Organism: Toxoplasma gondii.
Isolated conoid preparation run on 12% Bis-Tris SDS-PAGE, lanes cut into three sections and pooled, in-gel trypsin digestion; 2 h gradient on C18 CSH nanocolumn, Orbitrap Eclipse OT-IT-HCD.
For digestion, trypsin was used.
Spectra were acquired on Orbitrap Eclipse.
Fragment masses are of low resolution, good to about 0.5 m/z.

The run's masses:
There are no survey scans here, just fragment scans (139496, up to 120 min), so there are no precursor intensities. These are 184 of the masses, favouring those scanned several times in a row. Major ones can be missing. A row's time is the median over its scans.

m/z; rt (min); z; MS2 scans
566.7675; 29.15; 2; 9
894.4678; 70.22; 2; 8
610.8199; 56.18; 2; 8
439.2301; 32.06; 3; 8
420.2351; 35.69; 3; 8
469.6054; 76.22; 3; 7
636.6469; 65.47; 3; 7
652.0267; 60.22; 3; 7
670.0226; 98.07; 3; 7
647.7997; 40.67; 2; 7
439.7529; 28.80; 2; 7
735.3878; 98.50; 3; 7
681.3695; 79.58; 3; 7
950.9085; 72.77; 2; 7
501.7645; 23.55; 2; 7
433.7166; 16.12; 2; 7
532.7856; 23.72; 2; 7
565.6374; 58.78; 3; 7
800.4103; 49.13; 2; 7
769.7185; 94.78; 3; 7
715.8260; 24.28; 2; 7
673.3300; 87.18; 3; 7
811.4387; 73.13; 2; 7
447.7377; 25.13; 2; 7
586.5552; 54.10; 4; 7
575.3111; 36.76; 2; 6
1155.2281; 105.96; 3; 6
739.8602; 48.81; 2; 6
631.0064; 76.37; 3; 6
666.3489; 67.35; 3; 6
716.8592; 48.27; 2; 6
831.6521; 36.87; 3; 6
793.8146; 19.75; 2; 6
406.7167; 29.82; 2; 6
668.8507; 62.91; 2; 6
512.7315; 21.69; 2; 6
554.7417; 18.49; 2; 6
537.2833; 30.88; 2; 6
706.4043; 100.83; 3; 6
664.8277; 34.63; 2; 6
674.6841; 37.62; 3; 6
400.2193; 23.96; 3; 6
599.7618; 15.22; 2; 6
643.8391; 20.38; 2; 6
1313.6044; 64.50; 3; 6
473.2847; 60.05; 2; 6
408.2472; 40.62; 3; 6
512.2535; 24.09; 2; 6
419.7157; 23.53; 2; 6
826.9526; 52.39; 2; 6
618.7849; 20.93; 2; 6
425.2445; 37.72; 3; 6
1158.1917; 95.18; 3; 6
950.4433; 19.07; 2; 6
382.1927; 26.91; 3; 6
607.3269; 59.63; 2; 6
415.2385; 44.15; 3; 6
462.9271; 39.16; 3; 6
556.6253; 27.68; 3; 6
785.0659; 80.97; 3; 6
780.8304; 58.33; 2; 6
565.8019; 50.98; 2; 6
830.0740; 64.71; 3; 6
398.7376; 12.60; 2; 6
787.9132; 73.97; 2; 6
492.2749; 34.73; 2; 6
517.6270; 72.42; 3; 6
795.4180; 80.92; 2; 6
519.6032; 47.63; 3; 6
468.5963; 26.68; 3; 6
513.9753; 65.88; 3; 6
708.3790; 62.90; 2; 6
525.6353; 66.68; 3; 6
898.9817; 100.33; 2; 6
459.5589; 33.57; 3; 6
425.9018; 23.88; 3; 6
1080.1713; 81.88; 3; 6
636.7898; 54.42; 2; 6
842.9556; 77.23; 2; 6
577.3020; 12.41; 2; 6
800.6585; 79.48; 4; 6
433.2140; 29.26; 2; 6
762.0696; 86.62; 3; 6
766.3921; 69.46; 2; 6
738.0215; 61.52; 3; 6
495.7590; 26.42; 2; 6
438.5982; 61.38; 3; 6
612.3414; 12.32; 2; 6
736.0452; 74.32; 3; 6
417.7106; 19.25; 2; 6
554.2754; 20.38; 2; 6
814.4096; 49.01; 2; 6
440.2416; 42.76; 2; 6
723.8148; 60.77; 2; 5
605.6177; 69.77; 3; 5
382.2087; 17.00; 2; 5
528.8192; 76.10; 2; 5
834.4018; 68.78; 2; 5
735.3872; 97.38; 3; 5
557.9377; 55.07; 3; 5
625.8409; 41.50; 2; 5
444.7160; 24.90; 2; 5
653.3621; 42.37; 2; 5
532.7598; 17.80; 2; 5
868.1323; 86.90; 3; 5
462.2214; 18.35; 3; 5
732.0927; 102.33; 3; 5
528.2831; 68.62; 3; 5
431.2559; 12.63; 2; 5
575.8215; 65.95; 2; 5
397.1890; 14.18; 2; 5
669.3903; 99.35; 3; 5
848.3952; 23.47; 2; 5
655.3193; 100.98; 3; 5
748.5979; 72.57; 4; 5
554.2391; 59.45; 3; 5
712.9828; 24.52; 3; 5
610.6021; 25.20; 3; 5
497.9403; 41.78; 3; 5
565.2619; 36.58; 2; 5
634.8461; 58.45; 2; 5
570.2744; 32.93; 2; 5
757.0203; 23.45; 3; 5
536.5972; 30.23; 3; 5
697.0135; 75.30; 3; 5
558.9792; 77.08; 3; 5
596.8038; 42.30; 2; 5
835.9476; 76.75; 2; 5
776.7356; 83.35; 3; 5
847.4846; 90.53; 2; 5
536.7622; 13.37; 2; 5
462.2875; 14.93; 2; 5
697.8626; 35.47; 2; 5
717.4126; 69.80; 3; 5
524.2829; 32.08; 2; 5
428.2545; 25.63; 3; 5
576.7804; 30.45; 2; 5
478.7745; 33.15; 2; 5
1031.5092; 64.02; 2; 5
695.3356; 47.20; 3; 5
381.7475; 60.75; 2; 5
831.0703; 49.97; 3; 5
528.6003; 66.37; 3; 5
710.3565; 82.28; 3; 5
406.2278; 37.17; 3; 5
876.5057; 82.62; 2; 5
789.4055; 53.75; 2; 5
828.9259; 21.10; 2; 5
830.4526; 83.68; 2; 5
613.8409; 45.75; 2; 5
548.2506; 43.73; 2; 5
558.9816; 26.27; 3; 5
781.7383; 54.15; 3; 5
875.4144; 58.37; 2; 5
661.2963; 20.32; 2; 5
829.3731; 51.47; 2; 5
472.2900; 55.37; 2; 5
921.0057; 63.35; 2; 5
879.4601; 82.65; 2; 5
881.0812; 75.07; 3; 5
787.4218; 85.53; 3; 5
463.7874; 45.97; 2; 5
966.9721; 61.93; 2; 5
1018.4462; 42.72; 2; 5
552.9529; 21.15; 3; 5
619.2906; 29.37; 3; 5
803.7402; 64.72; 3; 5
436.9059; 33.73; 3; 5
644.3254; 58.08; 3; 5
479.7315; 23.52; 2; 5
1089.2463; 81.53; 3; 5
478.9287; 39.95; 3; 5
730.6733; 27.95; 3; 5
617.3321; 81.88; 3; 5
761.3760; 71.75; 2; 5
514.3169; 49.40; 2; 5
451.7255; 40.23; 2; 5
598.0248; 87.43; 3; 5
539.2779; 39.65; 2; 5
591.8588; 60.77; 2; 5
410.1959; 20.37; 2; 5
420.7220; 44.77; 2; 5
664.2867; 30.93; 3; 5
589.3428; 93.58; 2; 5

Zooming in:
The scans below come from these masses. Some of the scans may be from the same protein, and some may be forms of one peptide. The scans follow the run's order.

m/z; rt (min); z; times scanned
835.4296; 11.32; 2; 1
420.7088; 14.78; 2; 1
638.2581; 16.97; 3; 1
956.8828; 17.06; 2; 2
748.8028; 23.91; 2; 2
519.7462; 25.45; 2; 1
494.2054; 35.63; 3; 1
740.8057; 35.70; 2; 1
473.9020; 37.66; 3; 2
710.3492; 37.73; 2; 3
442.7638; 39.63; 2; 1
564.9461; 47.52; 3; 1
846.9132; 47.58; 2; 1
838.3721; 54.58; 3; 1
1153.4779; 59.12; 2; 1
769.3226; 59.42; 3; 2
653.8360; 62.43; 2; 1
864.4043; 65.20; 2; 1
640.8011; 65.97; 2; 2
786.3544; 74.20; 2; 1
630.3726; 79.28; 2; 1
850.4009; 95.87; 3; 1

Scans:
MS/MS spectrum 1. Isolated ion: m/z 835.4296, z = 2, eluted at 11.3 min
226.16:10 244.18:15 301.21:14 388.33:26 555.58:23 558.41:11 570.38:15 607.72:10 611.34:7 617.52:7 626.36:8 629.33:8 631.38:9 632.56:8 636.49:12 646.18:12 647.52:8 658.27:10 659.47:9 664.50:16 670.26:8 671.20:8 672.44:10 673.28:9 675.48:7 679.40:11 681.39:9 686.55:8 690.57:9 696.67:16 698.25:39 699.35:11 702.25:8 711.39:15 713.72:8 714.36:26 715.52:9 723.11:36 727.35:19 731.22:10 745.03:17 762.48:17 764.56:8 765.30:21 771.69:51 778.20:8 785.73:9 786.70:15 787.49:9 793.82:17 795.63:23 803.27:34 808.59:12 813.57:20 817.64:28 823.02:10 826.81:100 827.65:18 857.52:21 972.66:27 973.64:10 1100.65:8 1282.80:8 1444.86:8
Putative IDs: {"KPSQEKNNADAVSGPK": "near certain, 99%"}
Protein: Microneme protein MIC17A (TGRH88_083320, A0A7J6K611) (or a close relative)
Fragment assignments:
y2 +PK	244.18
y3 +G	301.21
y4 +S	388.33
y6 +AV	558.41
y10	972.66
y11 +K	1100.65
y13++ +QE	679.40
y14 +S	1444.86
y14++	723.11
y15++ +P	771.69
b2 +KP	226.16
b5 +SQE	570.38
b6 +K	698.25
b12	1282.80
y8-NH3	727.35
b6-NH3	681.39
b7-NH3	795.63
b15++ or y15-H2O++	762.48
precursor-H2O++	826.81
b6 iso1	699.35
y10 iso1	973.64

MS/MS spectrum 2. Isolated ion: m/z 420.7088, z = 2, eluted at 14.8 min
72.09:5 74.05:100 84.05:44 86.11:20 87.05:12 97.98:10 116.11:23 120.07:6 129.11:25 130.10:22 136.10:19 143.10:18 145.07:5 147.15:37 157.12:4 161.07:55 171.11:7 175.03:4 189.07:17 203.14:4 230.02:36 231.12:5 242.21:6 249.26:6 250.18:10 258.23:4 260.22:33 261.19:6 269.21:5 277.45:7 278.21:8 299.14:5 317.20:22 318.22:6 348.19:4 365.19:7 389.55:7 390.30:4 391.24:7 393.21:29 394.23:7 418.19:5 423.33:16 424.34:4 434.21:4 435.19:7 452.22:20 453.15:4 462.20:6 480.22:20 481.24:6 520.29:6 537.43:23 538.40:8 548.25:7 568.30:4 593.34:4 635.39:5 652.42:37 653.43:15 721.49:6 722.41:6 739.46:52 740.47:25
Putative IDs: {"TSDNYLK": "near certain, 98%"}
Protein: Microneme protein MIC17A (TGRH88_083320, A0A7J6K611)
Fragment assignments:
y1 +K	147.15
y2 +L	260.22
y3 +Y	423.33
y4 +N	537.43
y4++	269.21
y5 +D	652.42
y6 +S	739.46
b2 +TS	189.07
b4 +DN	418.19
y1-H2O	129.11
y2-H2O	242.21
y4-NH3	520.29
y5-NH3	635.39
y6-H2O	721.49
b2-H2O	171.11
a1	74.05
a2	161.07
L/I immonium	86.11
Y immonium	136.10
y3 iso1	424.34
y4 iso1	538.40
y5 iso1	653.43
y6 iso1	740.47

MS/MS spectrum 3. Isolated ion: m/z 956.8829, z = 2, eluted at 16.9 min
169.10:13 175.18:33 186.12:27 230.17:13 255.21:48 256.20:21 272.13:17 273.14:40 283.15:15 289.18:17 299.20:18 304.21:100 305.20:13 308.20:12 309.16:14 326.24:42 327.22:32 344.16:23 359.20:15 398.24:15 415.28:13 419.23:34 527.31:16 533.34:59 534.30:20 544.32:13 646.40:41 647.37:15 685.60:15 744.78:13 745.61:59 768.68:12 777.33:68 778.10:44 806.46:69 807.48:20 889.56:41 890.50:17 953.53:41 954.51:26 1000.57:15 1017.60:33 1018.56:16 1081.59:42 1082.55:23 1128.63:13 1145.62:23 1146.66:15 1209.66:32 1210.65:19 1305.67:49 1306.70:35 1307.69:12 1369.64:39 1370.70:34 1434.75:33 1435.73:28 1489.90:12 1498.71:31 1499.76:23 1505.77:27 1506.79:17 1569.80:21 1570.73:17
Putative IDs: {"ANSAAEC(cam)QQM(ox)C(cam)LNDER": "near certain, 99%"}
Protein: Microneme protein MIC17A (TGRH88_083320, A0A7J6K611)
Fragment assignments:
y1 +R	175.18
y2 +E	304.21
y3 +D	419.23
y4 +N	533.34
y5 +L	646.40
y6 +C(cam)	806.46
y7 +M(ox)	953.53
y8 +Q	1081.59
y9 +Q	1209.66
y10 +C(cam)	1369.64
y10++	685.60
y11 +E	1498.71
y12 +A	1569.80
b2 +AN	186.12
b3 +S	273.14
b4 +A	344.16
b5 +A	415.28
b6 +E	544.32
b2-NH3	169.10
b3-H2O	255.21
b4-H2O	326.24
b5-NH3	398.24
b6-NH3	527.31
y4 iso1	534.30
y5 iso1	647.37
y6 iso1	807.48
y7 iso1	954.51
y8 iso1	1082.55
y9 iso1	1210.65
y10 iso1	1370.70
y11 iso1	1499.76
y12 iso1	1570.73

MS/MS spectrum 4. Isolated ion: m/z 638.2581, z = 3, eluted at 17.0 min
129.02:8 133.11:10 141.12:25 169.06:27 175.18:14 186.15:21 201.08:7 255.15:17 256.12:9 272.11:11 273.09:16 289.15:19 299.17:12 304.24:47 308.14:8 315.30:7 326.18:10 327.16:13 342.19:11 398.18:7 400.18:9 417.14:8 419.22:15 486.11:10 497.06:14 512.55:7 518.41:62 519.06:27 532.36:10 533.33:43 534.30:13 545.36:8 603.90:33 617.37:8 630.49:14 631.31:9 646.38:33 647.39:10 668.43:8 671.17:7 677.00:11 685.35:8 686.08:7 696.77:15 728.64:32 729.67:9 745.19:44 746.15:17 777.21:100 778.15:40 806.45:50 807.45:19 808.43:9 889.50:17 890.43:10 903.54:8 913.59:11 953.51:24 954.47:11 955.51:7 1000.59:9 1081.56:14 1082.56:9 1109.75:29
Same neutral mass as scan 3, in a different charge state and at about the same time. The peaks in common include scan 3's y2, y3, y4, y5, y6, y7, y8 and y10++.
Putative IDs: {"ANSAAEC(cam)QQM(ox)C(cam)LNDER": "near certain, 99%"}
Protein: Microneme protein MIC17A (TGRH88_083320, A0A7J6K611)
Fragment assignments:
y1 +R	175.18
y2 +E	304.24
y3 +D	419.22
y4 +N	533.33
y5 +L	646.38
y6 +C(cam)	806.45
y7 +M(ox)	953.51
y8 +Q	1081.56
y10++ +C(cam)Q	685.35
b2 +AN	186.15
b3 +S	273.09
y8-H2O++	532.36
b3-H2O	255.15
b4-H2O	326.18
b4-NH3	327.16
b5-NH3	398.18
b10-H2O++	545.36
y4 iso1	534.30
y5 iso1	647.39
y6 iso1	807.45
y7 iso1	954.47
y8 iso1	1082.56

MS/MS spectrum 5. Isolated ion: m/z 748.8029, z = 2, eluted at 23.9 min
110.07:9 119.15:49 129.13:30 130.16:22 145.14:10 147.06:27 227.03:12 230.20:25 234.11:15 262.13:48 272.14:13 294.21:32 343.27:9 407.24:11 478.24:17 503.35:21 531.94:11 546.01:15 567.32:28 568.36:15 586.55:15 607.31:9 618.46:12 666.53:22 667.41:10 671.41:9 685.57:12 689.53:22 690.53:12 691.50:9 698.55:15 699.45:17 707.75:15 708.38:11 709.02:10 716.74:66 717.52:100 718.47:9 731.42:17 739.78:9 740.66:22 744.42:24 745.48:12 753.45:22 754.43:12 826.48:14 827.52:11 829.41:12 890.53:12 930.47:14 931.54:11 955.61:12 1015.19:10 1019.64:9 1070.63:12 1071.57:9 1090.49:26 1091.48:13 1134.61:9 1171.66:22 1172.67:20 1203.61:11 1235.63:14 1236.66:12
Putative IDs: {"TC(cam)TDEHWC(cam)IM(ox)K": "near certain, 99%"}
Protein: Microneme protein MIC17A (TGRH88_083320, A0A7J6K611)
Fragment assignments:
y1 +K	147.06
y2 +M(ox)	294.21
y3 +I	407.24
y4 +C(cam)	567.32
y5 +W	753.45
y6 +H	890.53
y7 +E	1019.64
y8 +D	1134.61
y9 +T	1235.63
y9++	618.46
y10++ +C(cam)	698.55
b2 +TC(cam)	262.13
b4 +TD	478.24
b5 +E	607.31
b6 +H	744.42
b7 +W	930.47
b8 +C(cam)	1090.49
b9 +I	1203.61
y1-H2O	129.13
a2	234.11
precursor-H2O++	739.78
H immonium	110.07
b6 iso1	745.48
y5 iso1	754.43
b8 iso1	1091.48
y9 iso1	1236.66

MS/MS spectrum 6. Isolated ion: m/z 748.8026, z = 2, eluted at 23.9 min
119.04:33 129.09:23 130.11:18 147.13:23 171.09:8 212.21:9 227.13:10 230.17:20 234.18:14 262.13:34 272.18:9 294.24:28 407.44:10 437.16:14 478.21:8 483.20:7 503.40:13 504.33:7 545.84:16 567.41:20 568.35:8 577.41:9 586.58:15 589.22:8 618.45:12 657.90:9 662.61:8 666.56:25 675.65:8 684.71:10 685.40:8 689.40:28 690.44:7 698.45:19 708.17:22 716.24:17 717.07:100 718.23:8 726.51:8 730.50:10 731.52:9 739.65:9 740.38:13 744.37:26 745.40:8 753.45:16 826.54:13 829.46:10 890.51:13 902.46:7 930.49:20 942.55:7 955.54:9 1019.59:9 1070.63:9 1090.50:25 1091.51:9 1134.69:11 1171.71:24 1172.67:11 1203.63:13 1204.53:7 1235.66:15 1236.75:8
The same precursor as scan 5 and at about the same time. Recurring here: scan 5's y4, y5, y6, y7, y8, y9, y9++ and y10++.
Putative IDs: {"TC(cam)TDEHWC(cam)IM(ox)K": "near certain, 99%"}
Protein: Microneme protein MIC17A (TGRH88_083320, A0A7J6K611)
Fragment assignments:
y1 +K	147.13
y2 +M(ox)	294.24
y3 +I	407.44
y4 +C(cam)	567.41
y5 +W	753.45
y6 +H	890.51
y7 +E	1019.59
y8 +D	1134.69
y9 +T	1235.66
y9++	618.45
y10++ +C(cam)	698.45
b2 +TC(cam)	262.13
b4 +TD	478.21
b6 +EH	744.37
b7 +W	930.49
b8 +C(cam)	1090.50
b9 +I	1203.63
b5-H2O	589.22
a2	234.18
a7	902.46
y4 iso1	568.35
b6 iso1	745.40
b8 iso1	1091.51
b9 iso1	1204.53
y9 iso1	1236.75

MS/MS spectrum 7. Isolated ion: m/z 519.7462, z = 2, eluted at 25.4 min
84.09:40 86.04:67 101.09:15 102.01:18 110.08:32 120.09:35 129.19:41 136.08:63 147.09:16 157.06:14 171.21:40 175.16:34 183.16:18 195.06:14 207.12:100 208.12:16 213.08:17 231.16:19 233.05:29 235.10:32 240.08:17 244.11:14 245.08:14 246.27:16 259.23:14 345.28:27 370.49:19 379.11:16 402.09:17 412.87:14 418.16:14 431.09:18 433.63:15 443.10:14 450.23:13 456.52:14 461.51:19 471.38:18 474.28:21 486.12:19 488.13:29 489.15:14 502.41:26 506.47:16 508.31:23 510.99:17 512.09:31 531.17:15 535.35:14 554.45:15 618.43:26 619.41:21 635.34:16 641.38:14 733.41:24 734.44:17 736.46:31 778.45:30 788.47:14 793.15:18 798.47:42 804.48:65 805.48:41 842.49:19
Putative IDs: {"SFADSADVAR": "near certain, 99%"}
Protein: Transmembrane protein (TGME49_205360, S8GDT3)
Fragment assignments:
y1 +R	175.16
y2 +A	246.27
y3 +V	345.28
y6 +SAD	618.43
y7 +D	733.41
y8 +A	804.48
b2 +SF	235.10
b5 +ADS	508.31
a2	207.12
precursor-H2O++	510.99
F immonium	120.09
y8 iso1	805.48

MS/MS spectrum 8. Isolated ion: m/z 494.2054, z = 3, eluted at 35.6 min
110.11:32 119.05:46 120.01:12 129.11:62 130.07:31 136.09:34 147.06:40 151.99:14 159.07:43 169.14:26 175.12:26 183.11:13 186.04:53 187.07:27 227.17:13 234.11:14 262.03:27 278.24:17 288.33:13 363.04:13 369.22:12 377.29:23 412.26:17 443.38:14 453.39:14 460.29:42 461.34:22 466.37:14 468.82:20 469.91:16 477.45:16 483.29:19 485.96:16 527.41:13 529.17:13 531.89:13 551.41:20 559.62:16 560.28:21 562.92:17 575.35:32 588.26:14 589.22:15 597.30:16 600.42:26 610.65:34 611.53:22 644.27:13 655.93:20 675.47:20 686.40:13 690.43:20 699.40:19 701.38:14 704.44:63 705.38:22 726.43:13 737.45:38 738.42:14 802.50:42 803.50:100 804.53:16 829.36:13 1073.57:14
Against scan 6, this peptide measures about 16.00 Da lighter. Recurring here: that scan's b2 and y1. Shifted by that mass, divided by the ion's charge: scan 6's y2 to 278.24, y5 to 737.45, y9++ to 610.65, y10++ to 690.43.
Putative IDs: {"TC(cam)TDEHWC(cam)IMK": "near certain, 99%"}
Protein: Microneme protein MIC17A (TGRH88_083320, A0A7J6K611)
Fragment assignments:
y1 +K	147.06
y2 +M	278.24
y5 +WC(cam)I	737.45
y5++	369.22
y8++ +DEH	559.62
y9++ +T	610.65
y10++ +C(cam)	690.43
b2 +TC(cam)	262.03
b3 +T	363.04
y1-H2O	129.11
a2	234.11
y4 or y8-NH3++	551.41
H immonium	110.11
W immonium	159.07
y5 iso1	738.42

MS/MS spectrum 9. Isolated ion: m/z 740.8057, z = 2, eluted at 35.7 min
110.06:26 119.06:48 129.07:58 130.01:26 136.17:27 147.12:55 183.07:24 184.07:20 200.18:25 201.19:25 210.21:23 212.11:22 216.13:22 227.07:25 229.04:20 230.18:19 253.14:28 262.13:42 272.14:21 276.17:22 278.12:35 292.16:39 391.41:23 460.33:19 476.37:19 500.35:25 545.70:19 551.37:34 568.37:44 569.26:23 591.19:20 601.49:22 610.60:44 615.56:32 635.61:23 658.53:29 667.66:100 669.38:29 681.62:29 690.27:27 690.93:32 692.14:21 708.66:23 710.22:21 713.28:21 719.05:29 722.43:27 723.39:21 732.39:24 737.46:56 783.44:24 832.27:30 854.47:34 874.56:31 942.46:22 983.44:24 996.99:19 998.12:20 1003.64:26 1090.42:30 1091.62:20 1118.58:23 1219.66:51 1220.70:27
The same neutral mass as scan 8, at another charge and at about the same time. Recurring here: scan 8's b2, y1, y2, y5, y9++ and y10++.
Putative IDs: {"TC(cam)TDEHWC(cam)IMK": "near certain, 99%"}
Protein: Microneme protein MIC17A (TGRH88_083320, A0A7J6K611)
Fragment assignments:
y1 +K	147.12
y2 +M	278.12
y3 +I	391.41
y4 +C(cam)	551.37
y5 +W	737.46
y6 +H	874.56
y7 +E	1003.64
y8 +D	1118.58
y9 +T	1219.66
y9++	610.60
y10++ +C(cam)	690.27
b2 +TC(cam)	262.13
b8	1090.42
y1-H2O	129.07
b4-H2O	460.33
H immonium	110.06
b8 iso1	1091.62
y9 iso1	1220.70

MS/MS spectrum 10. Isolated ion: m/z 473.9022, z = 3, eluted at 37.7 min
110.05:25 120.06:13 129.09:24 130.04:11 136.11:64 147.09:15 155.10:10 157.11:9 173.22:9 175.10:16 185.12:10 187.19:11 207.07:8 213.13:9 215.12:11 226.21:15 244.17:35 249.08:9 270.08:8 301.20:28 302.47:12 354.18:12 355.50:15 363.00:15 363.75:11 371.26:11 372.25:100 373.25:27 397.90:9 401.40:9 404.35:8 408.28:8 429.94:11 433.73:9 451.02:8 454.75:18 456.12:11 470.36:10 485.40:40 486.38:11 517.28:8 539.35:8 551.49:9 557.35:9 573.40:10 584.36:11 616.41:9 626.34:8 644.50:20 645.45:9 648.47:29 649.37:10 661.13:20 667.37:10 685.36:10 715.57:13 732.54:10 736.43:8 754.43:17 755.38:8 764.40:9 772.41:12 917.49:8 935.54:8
Putative IDs: {"SFHPDTSYIAGPK": "near certain, 99%"}
Protein: Microneme protein MIC17A (TGRH88_083320, A0A7J6K611)
Fragment assignments:
y1 +K	147.09
y2 +P	244.17
y3 +G	301.20
y5 +IA	485.40
y6 +Y	648.47
b6	685.36
b7 +S	772.41
y2-H2O	226.21
b10-H2O++	551.49
a2	207.07
b3-H2O or y4-H2O	354.18
y4 or b3	372.25
b5 or y11-H2O++	584.36
H immonium	110.05
F immonium	120.06
Y immonium	136.11
y5 iso1	486.38
y6 iso1	649.37

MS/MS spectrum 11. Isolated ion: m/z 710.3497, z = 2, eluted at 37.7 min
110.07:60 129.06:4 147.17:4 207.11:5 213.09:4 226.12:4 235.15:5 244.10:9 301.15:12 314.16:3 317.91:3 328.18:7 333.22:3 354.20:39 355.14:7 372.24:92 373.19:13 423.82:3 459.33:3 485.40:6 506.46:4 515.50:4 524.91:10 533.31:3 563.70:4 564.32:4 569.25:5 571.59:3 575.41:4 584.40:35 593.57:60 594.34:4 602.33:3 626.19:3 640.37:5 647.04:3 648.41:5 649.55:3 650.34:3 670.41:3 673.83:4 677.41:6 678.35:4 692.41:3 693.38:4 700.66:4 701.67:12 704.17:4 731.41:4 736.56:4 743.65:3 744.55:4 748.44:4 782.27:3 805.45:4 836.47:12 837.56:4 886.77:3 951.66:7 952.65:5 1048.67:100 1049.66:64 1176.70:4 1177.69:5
Same neutral mass as scan 10, at another charge and at about the same time. Recurring here: that scan's y1, y2, y3, y5 and y6.
Putative IDs: {"SFHPDTSYIAGPK": "near certain, 99%"}
Protein: Microneme protein MIC17A (TGRH88_083320, A0A7J6K611)
Fragment assignments:
y1 +K	147.17
y2 +P	244.10
y3 +G	301.15
y5 +IA	485.40
y6 +Y	648.41
y8 +TS	836.47
y9 +D	951.66
y10 +P	1048.67
y11++ +H	593.57
b2 +SF	235.15
b5 +HPD	584.40
b11	1176.70
y1-H2O	129.06
y2-H2O	226.12
a2	207.11
b3-H2O or y4-H2O	354.20
y4 or b3	372.24
y10++ or b9++	524.91
precursor-H2O++	701.67
H immonium	110.07
y8 iso1	837.56
y9 iso1	952.65
y10 iso1	1049.66

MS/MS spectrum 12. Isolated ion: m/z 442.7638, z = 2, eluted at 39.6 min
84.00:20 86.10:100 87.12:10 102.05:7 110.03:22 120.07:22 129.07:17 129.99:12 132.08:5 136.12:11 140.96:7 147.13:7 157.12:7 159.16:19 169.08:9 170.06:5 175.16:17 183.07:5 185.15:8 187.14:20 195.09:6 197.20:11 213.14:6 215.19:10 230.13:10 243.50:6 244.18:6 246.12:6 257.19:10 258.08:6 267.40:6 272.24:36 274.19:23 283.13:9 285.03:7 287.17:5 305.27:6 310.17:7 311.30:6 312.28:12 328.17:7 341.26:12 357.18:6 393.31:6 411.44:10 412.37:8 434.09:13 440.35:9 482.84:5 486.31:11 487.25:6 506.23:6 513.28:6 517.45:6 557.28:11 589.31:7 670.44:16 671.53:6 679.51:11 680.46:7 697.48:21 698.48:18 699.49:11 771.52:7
Putative IDs: {"LTLAPDVR": "near certain, 99%"}
Protein: Transmembrane protein (TGME49_205360, S8GDT3)
Fragment assignments:
y1 +R	175.16
y2 +V	274.19
y4 +PD	486.31
y5 +A	557.28
y6 +L	670.44
y7 +T	771.52
b2 +LT	215.19
b3 +L	328.17
y1-H2O	157.12
y2-NH3	257.19
b2-H2O	197.20
b3-H2O	310.17
a2	187.14
precursor-H2O++	434.09
y6 iso1	671.53

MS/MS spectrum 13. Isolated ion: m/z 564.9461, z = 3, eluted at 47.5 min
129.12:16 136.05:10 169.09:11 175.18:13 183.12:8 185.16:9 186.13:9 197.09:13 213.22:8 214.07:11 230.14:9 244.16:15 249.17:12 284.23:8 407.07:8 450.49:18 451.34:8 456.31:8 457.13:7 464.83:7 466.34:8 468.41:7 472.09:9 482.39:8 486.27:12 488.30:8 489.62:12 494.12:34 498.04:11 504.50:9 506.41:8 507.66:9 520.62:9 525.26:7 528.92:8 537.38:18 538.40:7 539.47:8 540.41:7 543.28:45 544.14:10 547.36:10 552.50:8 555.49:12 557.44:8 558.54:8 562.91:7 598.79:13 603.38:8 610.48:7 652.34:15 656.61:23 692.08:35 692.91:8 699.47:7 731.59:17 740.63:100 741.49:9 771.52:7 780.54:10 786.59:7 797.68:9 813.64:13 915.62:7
Putative IDs: {"VNPADSDTIKDAFGSR": "near certain, 99%"}
Protein: Transmembrane protein (TGME49_205360, S8GDT3)
Fragment assignments:
y1 +R	175.18
y4 +FGS	466.34
y5 +A	537.38
y6 +D	652.34
y7 +K	780.54
y9++ +TI	498.04
y10++ +D	555.49
y11++ +S	598.79
y12++ +D	656.61
y13++ +A	692.08
y14++ +P	740.63
y14+++	494.12
y15++ +N	797.68
b2 +VN	214.07
b7	699.47
y2-H2O	244.16
b2-NH3	197.09
y5 iso1	538.40

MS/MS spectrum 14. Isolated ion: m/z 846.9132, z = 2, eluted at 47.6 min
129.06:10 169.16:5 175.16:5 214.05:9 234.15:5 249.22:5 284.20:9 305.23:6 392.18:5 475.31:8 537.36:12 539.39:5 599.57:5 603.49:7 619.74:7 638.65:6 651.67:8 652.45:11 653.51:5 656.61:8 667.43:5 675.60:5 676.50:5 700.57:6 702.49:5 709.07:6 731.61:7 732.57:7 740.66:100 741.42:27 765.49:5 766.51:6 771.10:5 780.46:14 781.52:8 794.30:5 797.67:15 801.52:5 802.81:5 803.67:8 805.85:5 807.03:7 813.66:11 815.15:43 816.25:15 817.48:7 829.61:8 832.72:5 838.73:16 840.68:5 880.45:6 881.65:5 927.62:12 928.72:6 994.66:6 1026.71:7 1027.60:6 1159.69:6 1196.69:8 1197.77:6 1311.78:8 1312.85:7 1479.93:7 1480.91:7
Same neutral mass as scan 13, at another charge and at about the same time. Recurring here: scan 13's b2, y1, y5, y6, y7, y12++, y14++ and y15++.
Putative IDs: {"VNPADSDTIKDAFGSR": "near certain, 99%"}
Protein: Transmembrane protein (TGME49_205360, S8GDT3)
Fragment assignments:
y1 +R	175.16
y5	537.36
y6 +D	652.45
y7 +K	780.46
y9 +TI	994.66
y11 +SD	1196.69
y12 +D	1311.78
y12++	656.61
y14 +PA	1479.93
y14++	740.66
y15++ +N	797.67
b2 +VN	214.05
y6 iso1	653.51
y7 iso1	781.52
y11 iso1	1197.77
y12 iso1	1312.85
y14 iso1	1480.91

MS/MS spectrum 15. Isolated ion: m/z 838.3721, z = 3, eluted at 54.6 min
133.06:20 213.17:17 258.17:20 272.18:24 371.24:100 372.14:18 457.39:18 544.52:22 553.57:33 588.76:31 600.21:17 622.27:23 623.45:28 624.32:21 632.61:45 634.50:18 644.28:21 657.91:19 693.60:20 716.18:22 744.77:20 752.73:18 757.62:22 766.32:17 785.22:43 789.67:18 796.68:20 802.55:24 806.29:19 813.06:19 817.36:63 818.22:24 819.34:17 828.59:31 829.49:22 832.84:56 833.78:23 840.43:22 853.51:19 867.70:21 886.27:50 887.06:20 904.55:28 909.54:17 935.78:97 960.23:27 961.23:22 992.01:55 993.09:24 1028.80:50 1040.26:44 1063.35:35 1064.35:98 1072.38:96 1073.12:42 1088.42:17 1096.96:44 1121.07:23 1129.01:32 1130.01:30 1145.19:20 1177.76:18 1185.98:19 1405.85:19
Putative IDs: {"C(cam)PLC(cam)LVDNYDFRGETNM(ox)HQK": "very likely, 90%"}
Protein: Microneme protein MIC17A (TGRH88_083320, A0A7J6K611)
Fragment assignments:
y8	960.23
y10++ +FR	632.61
y13++ +NYD	828.59
y14++ +D	886.27
y15++ +V	935.78
y16++ +L	992.01
y17++ +C(cam)	1072.38
y18++ +L	1129.01
y19+++ +P	785.22
b3 +C(cam)PL	371.24
b5 +C(cam)L	644.28
b13++	806.29
y10-H2O++	623.45
b7-H2O	840.43
a1	133.06
b2 or y2-NH3	258.17
b3 iso1	372.14

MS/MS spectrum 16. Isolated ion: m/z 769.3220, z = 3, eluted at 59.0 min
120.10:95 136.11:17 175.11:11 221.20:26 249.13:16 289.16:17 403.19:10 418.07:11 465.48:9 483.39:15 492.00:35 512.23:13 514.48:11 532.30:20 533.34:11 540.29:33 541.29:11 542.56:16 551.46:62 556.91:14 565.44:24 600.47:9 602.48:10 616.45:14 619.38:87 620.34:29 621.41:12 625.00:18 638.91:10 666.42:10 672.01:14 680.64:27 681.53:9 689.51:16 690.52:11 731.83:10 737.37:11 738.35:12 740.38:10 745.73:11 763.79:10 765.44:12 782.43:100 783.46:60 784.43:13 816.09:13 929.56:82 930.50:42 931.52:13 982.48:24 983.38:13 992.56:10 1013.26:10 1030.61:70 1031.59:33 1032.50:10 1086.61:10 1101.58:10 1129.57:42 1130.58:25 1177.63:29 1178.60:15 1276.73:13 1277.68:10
Putative IDs: {"C(cam)NQHPQC(cam)GFFTFYSNENR": "near certain, 99%"}
Protein: Microneme protein MIC17A (TGRH88_083320, A0A7J6K611)
Fragment assignments:
y1 +R	175.11
y2 +N	289.16
y4 +NE	532.30
y5 +S	619.38
y6 +Y	782.43
y7 +F	929.56
y7++	465.48
y8 +T	1030.61
y9 +F	1177.63
b3 +C(cam)NQ	403.19
b4 +H	540.29
b6 +PQ	765.44
b8 +C(cam)G	982.48
b8++	492.00
b9 +F	1129.57
b9++	565.44
b10 +F	1276.73
b10++	638.91
b11++ +T	689.51
a6	737.37
F immonium	120.10
Y immonium	136.11
b4 iso1	541.29
y6 iso1	783.46
y7 iso1	930.50
b8 iso1	983.38
y8 iso1	1031.59
b9 iso1	1130.58
y9 iso1	1178.60
b10 iso1	1277.68

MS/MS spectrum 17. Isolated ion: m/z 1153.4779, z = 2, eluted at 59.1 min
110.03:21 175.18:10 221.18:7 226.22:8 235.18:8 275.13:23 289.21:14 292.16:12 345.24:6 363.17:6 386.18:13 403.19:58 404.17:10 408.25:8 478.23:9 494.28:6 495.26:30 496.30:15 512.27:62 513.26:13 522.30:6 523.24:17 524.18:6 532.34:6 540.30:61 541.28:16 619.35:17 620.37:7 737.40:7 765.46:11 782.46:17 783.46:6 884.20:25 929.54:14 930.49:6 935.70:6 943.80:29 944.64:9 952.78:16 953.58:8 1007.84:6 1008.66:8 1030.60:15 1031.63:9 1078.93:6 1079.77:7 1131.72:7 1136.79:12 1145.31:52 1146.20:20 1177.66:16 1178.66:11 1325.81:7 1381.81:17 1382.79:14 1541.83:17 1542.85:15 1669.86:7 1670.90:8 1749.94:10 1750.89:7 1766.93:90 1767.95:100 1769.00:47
Same neutral mass as scan 16, in a different charge state and at about the same time. Shared peaks include that scan's b6, y1, y2, y4, y6, y7, y8 and y9.
Putative IDs: {"C(cam)NQHPQC(cam)GFFTFYSNENR": "near certain, 99%"}
Protein: Microneme protein MIC17A (TGRH88_083320, A0A7J6K611)
Fragment assignments:
y1 +R	175.18
y2 +N	289.21
y4 +NE	532.34
y6 +YS	782.46
y7 +F	929.54
y8 +T	1030.60
y9 +F	1177.66
y11 +GF	1381.81
y12 +C(cam)	1541.83
y14 +PQ	1766.93
y14++	884.20
y15++ +H	952.78
b2 +C(cam)N	275.13
b3 +Q	403.19
b4 +H	540.30
b6 +PQ	765.46
y14-NH3	1749.94
y15-H2O++	943.80
y16-H2O++	1007.84
b3-NH3	386.18
b4-H2O	522.30
b4-NH3	523.24
b13-NH3	1670.90
a4	512.27
a6	737.40
y5 or b5-H2O	619.35
H immonium	110.03
b3 iso1	404.17
b4-NH3 iso1	524.18
b4 iso1	541.28
y6 iso1	783.46
y7 iso1	930.49
y8 iso1	1031.63
y9 iso1	1178.66
y11 iso1	1382.79
y12 iso1	1542.85
y14-NH3 iso1	1750.89
y14 iso1	1767.95

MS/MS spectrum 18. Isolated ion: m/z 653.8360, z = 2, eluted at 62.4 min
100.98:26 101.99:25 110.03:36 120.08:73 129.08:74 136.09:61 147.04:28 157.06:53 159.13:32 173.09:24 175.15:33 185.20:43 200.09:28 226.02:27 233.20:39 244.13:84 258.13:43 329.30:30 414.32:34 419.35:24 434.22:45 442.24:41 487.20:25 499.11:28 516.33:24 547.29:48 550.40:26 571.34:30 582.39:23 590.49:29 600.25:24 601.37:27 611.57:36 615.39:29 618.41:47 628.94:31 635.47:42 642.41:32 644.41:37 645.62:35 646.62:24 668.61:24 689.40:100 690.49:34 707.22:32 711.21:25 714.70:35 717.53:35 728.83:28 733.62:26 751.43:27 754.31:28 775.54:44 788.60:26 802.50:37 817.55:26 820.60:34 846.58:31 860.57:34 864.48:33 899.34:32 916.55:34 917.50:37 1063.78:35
Putative IDs: {"ENFNLAALSAEK": "near certain, 99%"}
Protein: Transmembrane protein (TGME49_205360, S8GDT3)
Fragment assignments:
y1 +K	147.04
y4 +SAE	434.22
y5 +L	547.29
y6 +A	618.41
y7 +A	689.40
y8 +L	802.50
y9 +N	916.55
y10 +F	1063.78
b2 +EN	244.13
b2-H2O	226.02
b4-H2O	487.20
b5-H2O	600.25
b5-NH3 or y6-NH3	601.37
F immonium	120.08
y7 iso1	690.49

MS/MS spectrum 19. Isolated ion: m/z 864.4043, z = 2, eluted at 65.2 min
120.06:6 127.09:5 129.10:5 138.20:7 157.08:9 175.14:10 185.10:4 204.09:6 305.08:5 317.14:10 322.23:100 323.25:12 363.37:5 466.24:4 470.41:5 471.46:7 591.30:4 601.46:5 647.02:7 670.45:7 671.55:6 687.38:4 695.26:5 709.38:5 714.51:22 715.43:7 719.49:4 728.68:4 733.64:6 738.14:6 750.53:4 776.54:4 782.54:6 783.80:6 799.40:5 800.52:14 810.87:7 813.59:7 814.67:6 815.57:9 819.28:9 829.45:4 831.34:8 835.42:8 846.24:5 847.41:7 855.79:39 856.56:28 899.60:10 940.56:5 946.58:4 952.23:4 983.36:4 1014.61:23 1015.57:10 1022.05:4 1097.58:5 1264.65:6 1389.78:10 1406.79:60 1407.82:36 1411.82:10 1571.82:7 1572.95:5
Putative IDs: {"RC(cam)PLC(cam)LVDNYDFR": "near certain, 99%"}
Protein: Microneme protein MIC17A (TGRH88_083320, A0A7J6K611)
Fragment assignments:
y1 +R	175.14
y2 +F	322.23
y5 +NYD	714.51
y6 +D	829.45
y9++ +C(cam)LV	601.46
y11 +PL	1411.82
y12 +C(cam)	1571.82
b2 +RC(cam)	317.14
b5 +PLC(cam)	687.38
b6 +L	800.52
b7 +V	899.60
b8 +D	1014.61
b11 +NYD	1406.79
y1-H2O	157.08
b5-NH3	670.45
b6-H2O	782.54
b11-NH3	1389.78
a1	129.10
precursor-H2O++	855.79
F immonium	120.06
y5 iso1	715.43
b8 iso1	1015.57
b11 iso1	1407.82
y12 iso1	1572.95

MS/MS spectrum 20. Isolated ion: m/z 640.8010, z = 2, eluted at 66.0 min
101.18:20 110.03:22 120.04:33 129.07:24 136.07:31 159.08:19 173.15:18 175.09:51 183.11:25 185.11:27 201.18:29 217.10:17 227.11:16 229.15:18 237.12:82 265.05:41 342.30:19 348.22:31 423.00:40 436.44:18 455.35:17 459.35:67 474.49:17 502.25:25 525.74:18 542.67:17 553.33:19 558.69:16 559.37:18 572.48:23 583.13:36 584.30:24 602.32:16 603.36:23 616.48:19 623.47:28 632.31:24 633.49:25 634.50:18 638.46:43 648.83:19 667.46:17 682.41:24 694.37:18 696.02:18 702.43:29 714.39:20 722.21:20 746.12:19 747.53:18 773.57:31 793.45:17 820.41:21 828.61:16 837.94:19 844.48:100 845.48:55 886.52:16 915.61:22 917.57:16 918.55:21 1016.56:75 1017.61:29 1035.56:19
Putative IDs: {"TYTAPYFFDR": "near certain, 99%"}
Protein: Transmembrane protein (TGME49_205360, S8GDT3)
Fragment assignments:
y1 +R	175.09
y4 +FFD	584.30
y5 +Y	747.53
y6 +P	844.48
y6++	423.00
y7 +A	915.61
y8 +T	1016.56
b2 +TY	265.05
b3-H2O	348.22
a2	237.12
F immonium	120.04
Y immonium	136.07
y6 iso1	845.48
y8 iso1	1017.61

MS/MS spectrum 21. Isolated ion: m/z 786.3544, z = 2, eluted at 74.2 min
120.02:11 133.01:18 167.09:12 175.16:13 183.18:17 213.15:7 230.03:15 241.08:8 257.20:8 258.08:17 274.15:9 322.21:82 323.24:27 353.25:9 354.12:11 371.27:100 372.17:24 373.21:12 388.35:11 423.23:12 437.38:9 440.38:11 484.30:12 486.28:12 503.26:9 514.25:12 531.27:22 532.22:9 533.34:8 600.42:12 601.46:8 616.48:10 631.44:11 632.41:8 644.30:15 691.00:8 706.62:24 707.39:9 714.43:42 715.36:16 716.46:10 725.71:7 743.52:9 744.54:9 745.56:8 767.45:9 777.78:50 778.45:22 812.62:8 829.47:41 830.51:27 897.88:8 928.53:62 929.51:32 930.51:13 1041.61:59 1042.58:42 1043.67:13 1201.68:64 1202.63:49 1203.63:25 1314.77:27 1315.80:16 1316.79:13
Relative to scan 19, this peptide measures about 156.10 Da lighter. Shared peaks include scan 19's y1, y2, y5 and y6. Moved by the same mass: that scan's b5 to 531.27 (b4 here), b6 to 644.30 (b5 here), b7 to 743.52 (b6 here).
Putative IDs: {"C(cam)PLC(cam)LVDNYDFR": "near certain, 99%"}
Protein: Microneme protein MIC17A (TGRH88_083320, A0A7J6K611)
Fragment assignments:
y1 +R	175.16
y2 +F	322.21
y3 +D	437.38
y4 +Y	600.42
y5 +N	714.43
y6 +D	829.47
y7 +V	928.53
y8 +L	1041.61
y9 +C(cam)	1201.68
y10 +L	1314.77
y11++ +P	706.62
b2 +C(cam)P	258.08
b3 +L	371.27
b4 +C(cam)	531.27
b5 +L	644.30
b6 +V	743.52
y6-NH3	812.62
b3-H2O	353.25
a1	133.01
a4	503.26
a5	616.48
precursor-H2O++	777.78
b3 iso1	372.17
b4 iso1	532.22
y5 iso1	715.36
y6 iso1	830.51
y7 iso1	929.51
y8 iso1	1042.58
y9 iso1	1202.63
y10 iso1	1315.80

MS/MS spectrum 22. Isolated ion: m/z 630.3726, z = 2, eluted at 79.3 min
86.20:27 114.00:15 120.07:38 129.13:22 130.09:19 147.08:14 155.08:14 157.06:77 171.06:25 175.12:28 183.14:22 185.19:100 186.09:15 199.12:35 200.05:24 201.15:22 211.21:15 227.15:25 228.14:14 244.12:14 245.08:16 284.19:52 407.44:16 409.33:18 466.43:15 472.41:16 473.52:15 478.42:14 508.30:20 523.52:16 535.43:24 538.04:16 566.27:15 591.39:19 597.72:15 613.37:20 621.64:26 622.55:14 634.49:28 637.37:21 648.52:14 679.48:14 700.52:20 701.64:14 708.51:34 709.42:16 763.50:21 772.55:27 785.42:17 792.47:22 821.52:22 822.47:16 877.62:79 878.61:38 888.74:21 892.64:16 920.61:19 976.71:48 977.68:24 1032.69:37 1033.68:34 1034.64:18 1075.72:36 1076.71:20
Putative IDs: {"AIVVNEVGALFK": "near certain, 99%"}
Protein: Transmembrane protein (TGME49_205360, S8GDT3)
Fragment assignments:
y1 +K	147.08
y3 +LF	407.44
y4 +A	478.42
y5 +G	535.43
y6 +V	634.49
y7 +E	763.50
y8 +N	877.62
y9 +V	976.71
y10 +V	1075.72
b2 +AI	185.19
b3 +V	284.19
y1-H2O	129.13
b7-NH3	708.51
precursor-H2O++	621.64
L/I immonium	86.20
F immonium	120.07
b7-NH3 iso1	709.42
y8 iso1	878.61
y9 iso1	977.68
y10 iso1	1076.71

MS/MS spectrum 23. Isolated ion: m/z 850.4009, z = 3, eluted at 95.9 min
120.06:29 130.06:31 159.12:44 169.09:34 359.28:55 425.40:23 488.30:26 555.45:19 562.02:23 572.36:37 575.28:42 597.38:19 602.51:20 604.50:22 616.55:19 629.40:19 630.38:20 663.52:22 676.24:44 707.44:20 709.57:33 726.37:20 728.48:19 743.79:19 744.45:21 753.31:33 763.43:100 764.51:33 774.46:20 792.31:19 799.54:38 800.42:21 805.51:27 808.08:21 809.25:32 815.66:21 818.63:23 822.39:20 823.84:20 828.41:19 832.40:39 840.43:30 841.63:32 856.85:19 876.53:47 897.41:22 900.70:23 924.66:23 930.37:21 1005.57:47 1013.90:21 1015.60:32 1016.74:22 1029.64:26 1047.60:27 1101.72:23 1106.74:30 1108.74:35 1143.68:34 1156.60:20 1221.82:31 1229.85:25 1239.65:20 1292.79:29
Putative IDs: {"EGLSPDDISEITWTELSTSEPSR": "near certain, 99%"}
Protein: Transmembrane protein (TGME49_205360, S8GDT3)
Fragment assignments:
y3 +PSR	359.28
y4 +E	488.30
y5 +S	575.28
y6 +T	676.24
y7 +S	763.43
y8 +L	876.53
y9 +E	1005.57
y10 +T	1106.74
y11 +W	1292.79
y14++ +EIT	818.63
b11	1156.60
b12++ +T	629.40
b2-H2O	169.09
b12-H2O	1239.65
b15-H2O++	828.41
W immonium	159.12
y7 iso1	764.51

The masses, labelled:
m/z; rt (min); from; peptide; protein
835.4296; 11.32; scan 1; KPSQEKNNADAVSGPK; Microneme protein MIC17A (A0A7J6K611) (or a close relative)
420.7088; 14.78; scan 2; TSDNYLK; Microneme protein MIC17A (A0A7J6K611)
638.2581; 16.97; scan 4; ANSAAEC(cam)QQM(ox)C(cam)LNDER; Microneme protein MIC17A (A0A7J6K611)
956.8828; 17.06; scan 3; ANSAAEC(cam)QQM(ox)C(cam)LNDER; Microneme protein MIC17A (A0A7J6K611)
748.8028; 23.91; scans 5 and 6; TC(cam)TDEHWC(cam)IM(ox)K; Microneme protein MIC17A (A0A7J6K611)
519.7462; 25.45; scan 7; SFADSADVAR; Transmembrane protein (S8GDT3)
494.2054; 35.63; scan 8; TC(cam)TDEHWC(cam)IMK; Microneme protein MIC17A (A0A7J6K611)
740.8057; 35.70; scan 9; TC(cam)TDEHWC(cam)IMK; Microneme protein MIC17A (A0A7J6K611)
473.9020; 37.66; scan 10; SFHPDTSYIAGPK; Microneme protein MIC17A (A0A7J6K611)
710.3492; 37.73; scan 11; SFHPDTSYIAGPK; Microneme protein MIC17A (A0A7J6K611)
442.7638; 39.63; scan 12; LTLAPDVR; Transmembrane protein (S8GDT3)
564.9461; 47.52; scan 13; VNPADSDTIKDAFGSR; Transmembrane protein (S8GDT3)
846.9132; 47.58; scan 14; VNPADSDTIKDAFGSR; Transmembrane protein (S8GDT3)
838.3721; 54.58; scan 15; C(cam)PLC(cam)LVDNYDFRGETNM(ox)HQK; Microneme protein MIC17A (A0A7J6K611)
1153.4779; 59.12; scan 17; C(cam)NQHPQC(cam)GFFTFYSNENR; Microneme protein MIC17A (A0A7J6K611)
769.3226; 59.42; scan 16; C(cam)NQHPQC(cam)GFFTFYSNENR; Microneme protein MIC17A (A0A7J6K611)
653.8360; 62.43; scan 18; ENFNLAALSAEK; Transmembrane protein (S8GDT3)
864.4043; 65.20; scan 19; RC(cam)PLC(cam)LVDNYDFR; Microneme protein MIC17A (A0A7J6K611)
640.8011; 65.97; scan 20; TYTAPYFFDR; Transmembrane protein (S8GDT3)
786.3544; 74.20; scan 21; C(cam)PLC(cam)LVDNYDFR; Microneme protein MIC17A (A0A7J6K611)
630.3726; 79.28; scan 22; AIVVNEVGALFK; Transmembrane protein (S8GDT3)
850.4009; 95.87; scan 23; EGLSPDDISEITWTELSTSEPSR; Transmembrane protein (S8GDT3)

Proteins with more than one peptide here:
- Scans 1, 2, 3, 4, 5, 6, 8, 9, 10, 11, 15, 16, 17, 19 and 21: 9 peptides of Microneme protein MIC17A (TGRH88_083320, A0A7J6K611). These scans cover residues 83-100, 107-143, 180-210 and 224-239 of its 351 residues. 1 of the peptides could also come from a close relative.
- Scans 7, 12, 13, 14, 18, 20, 22 and 23: 7 peptides of Transmembrane protein (TGME49_205360, S8GDT3). These scans cover residues 724-733, 745-752, 935-946, 1488-1497, 1634-1645, 1706-1728 and 2507-2522 of its 2607 residues.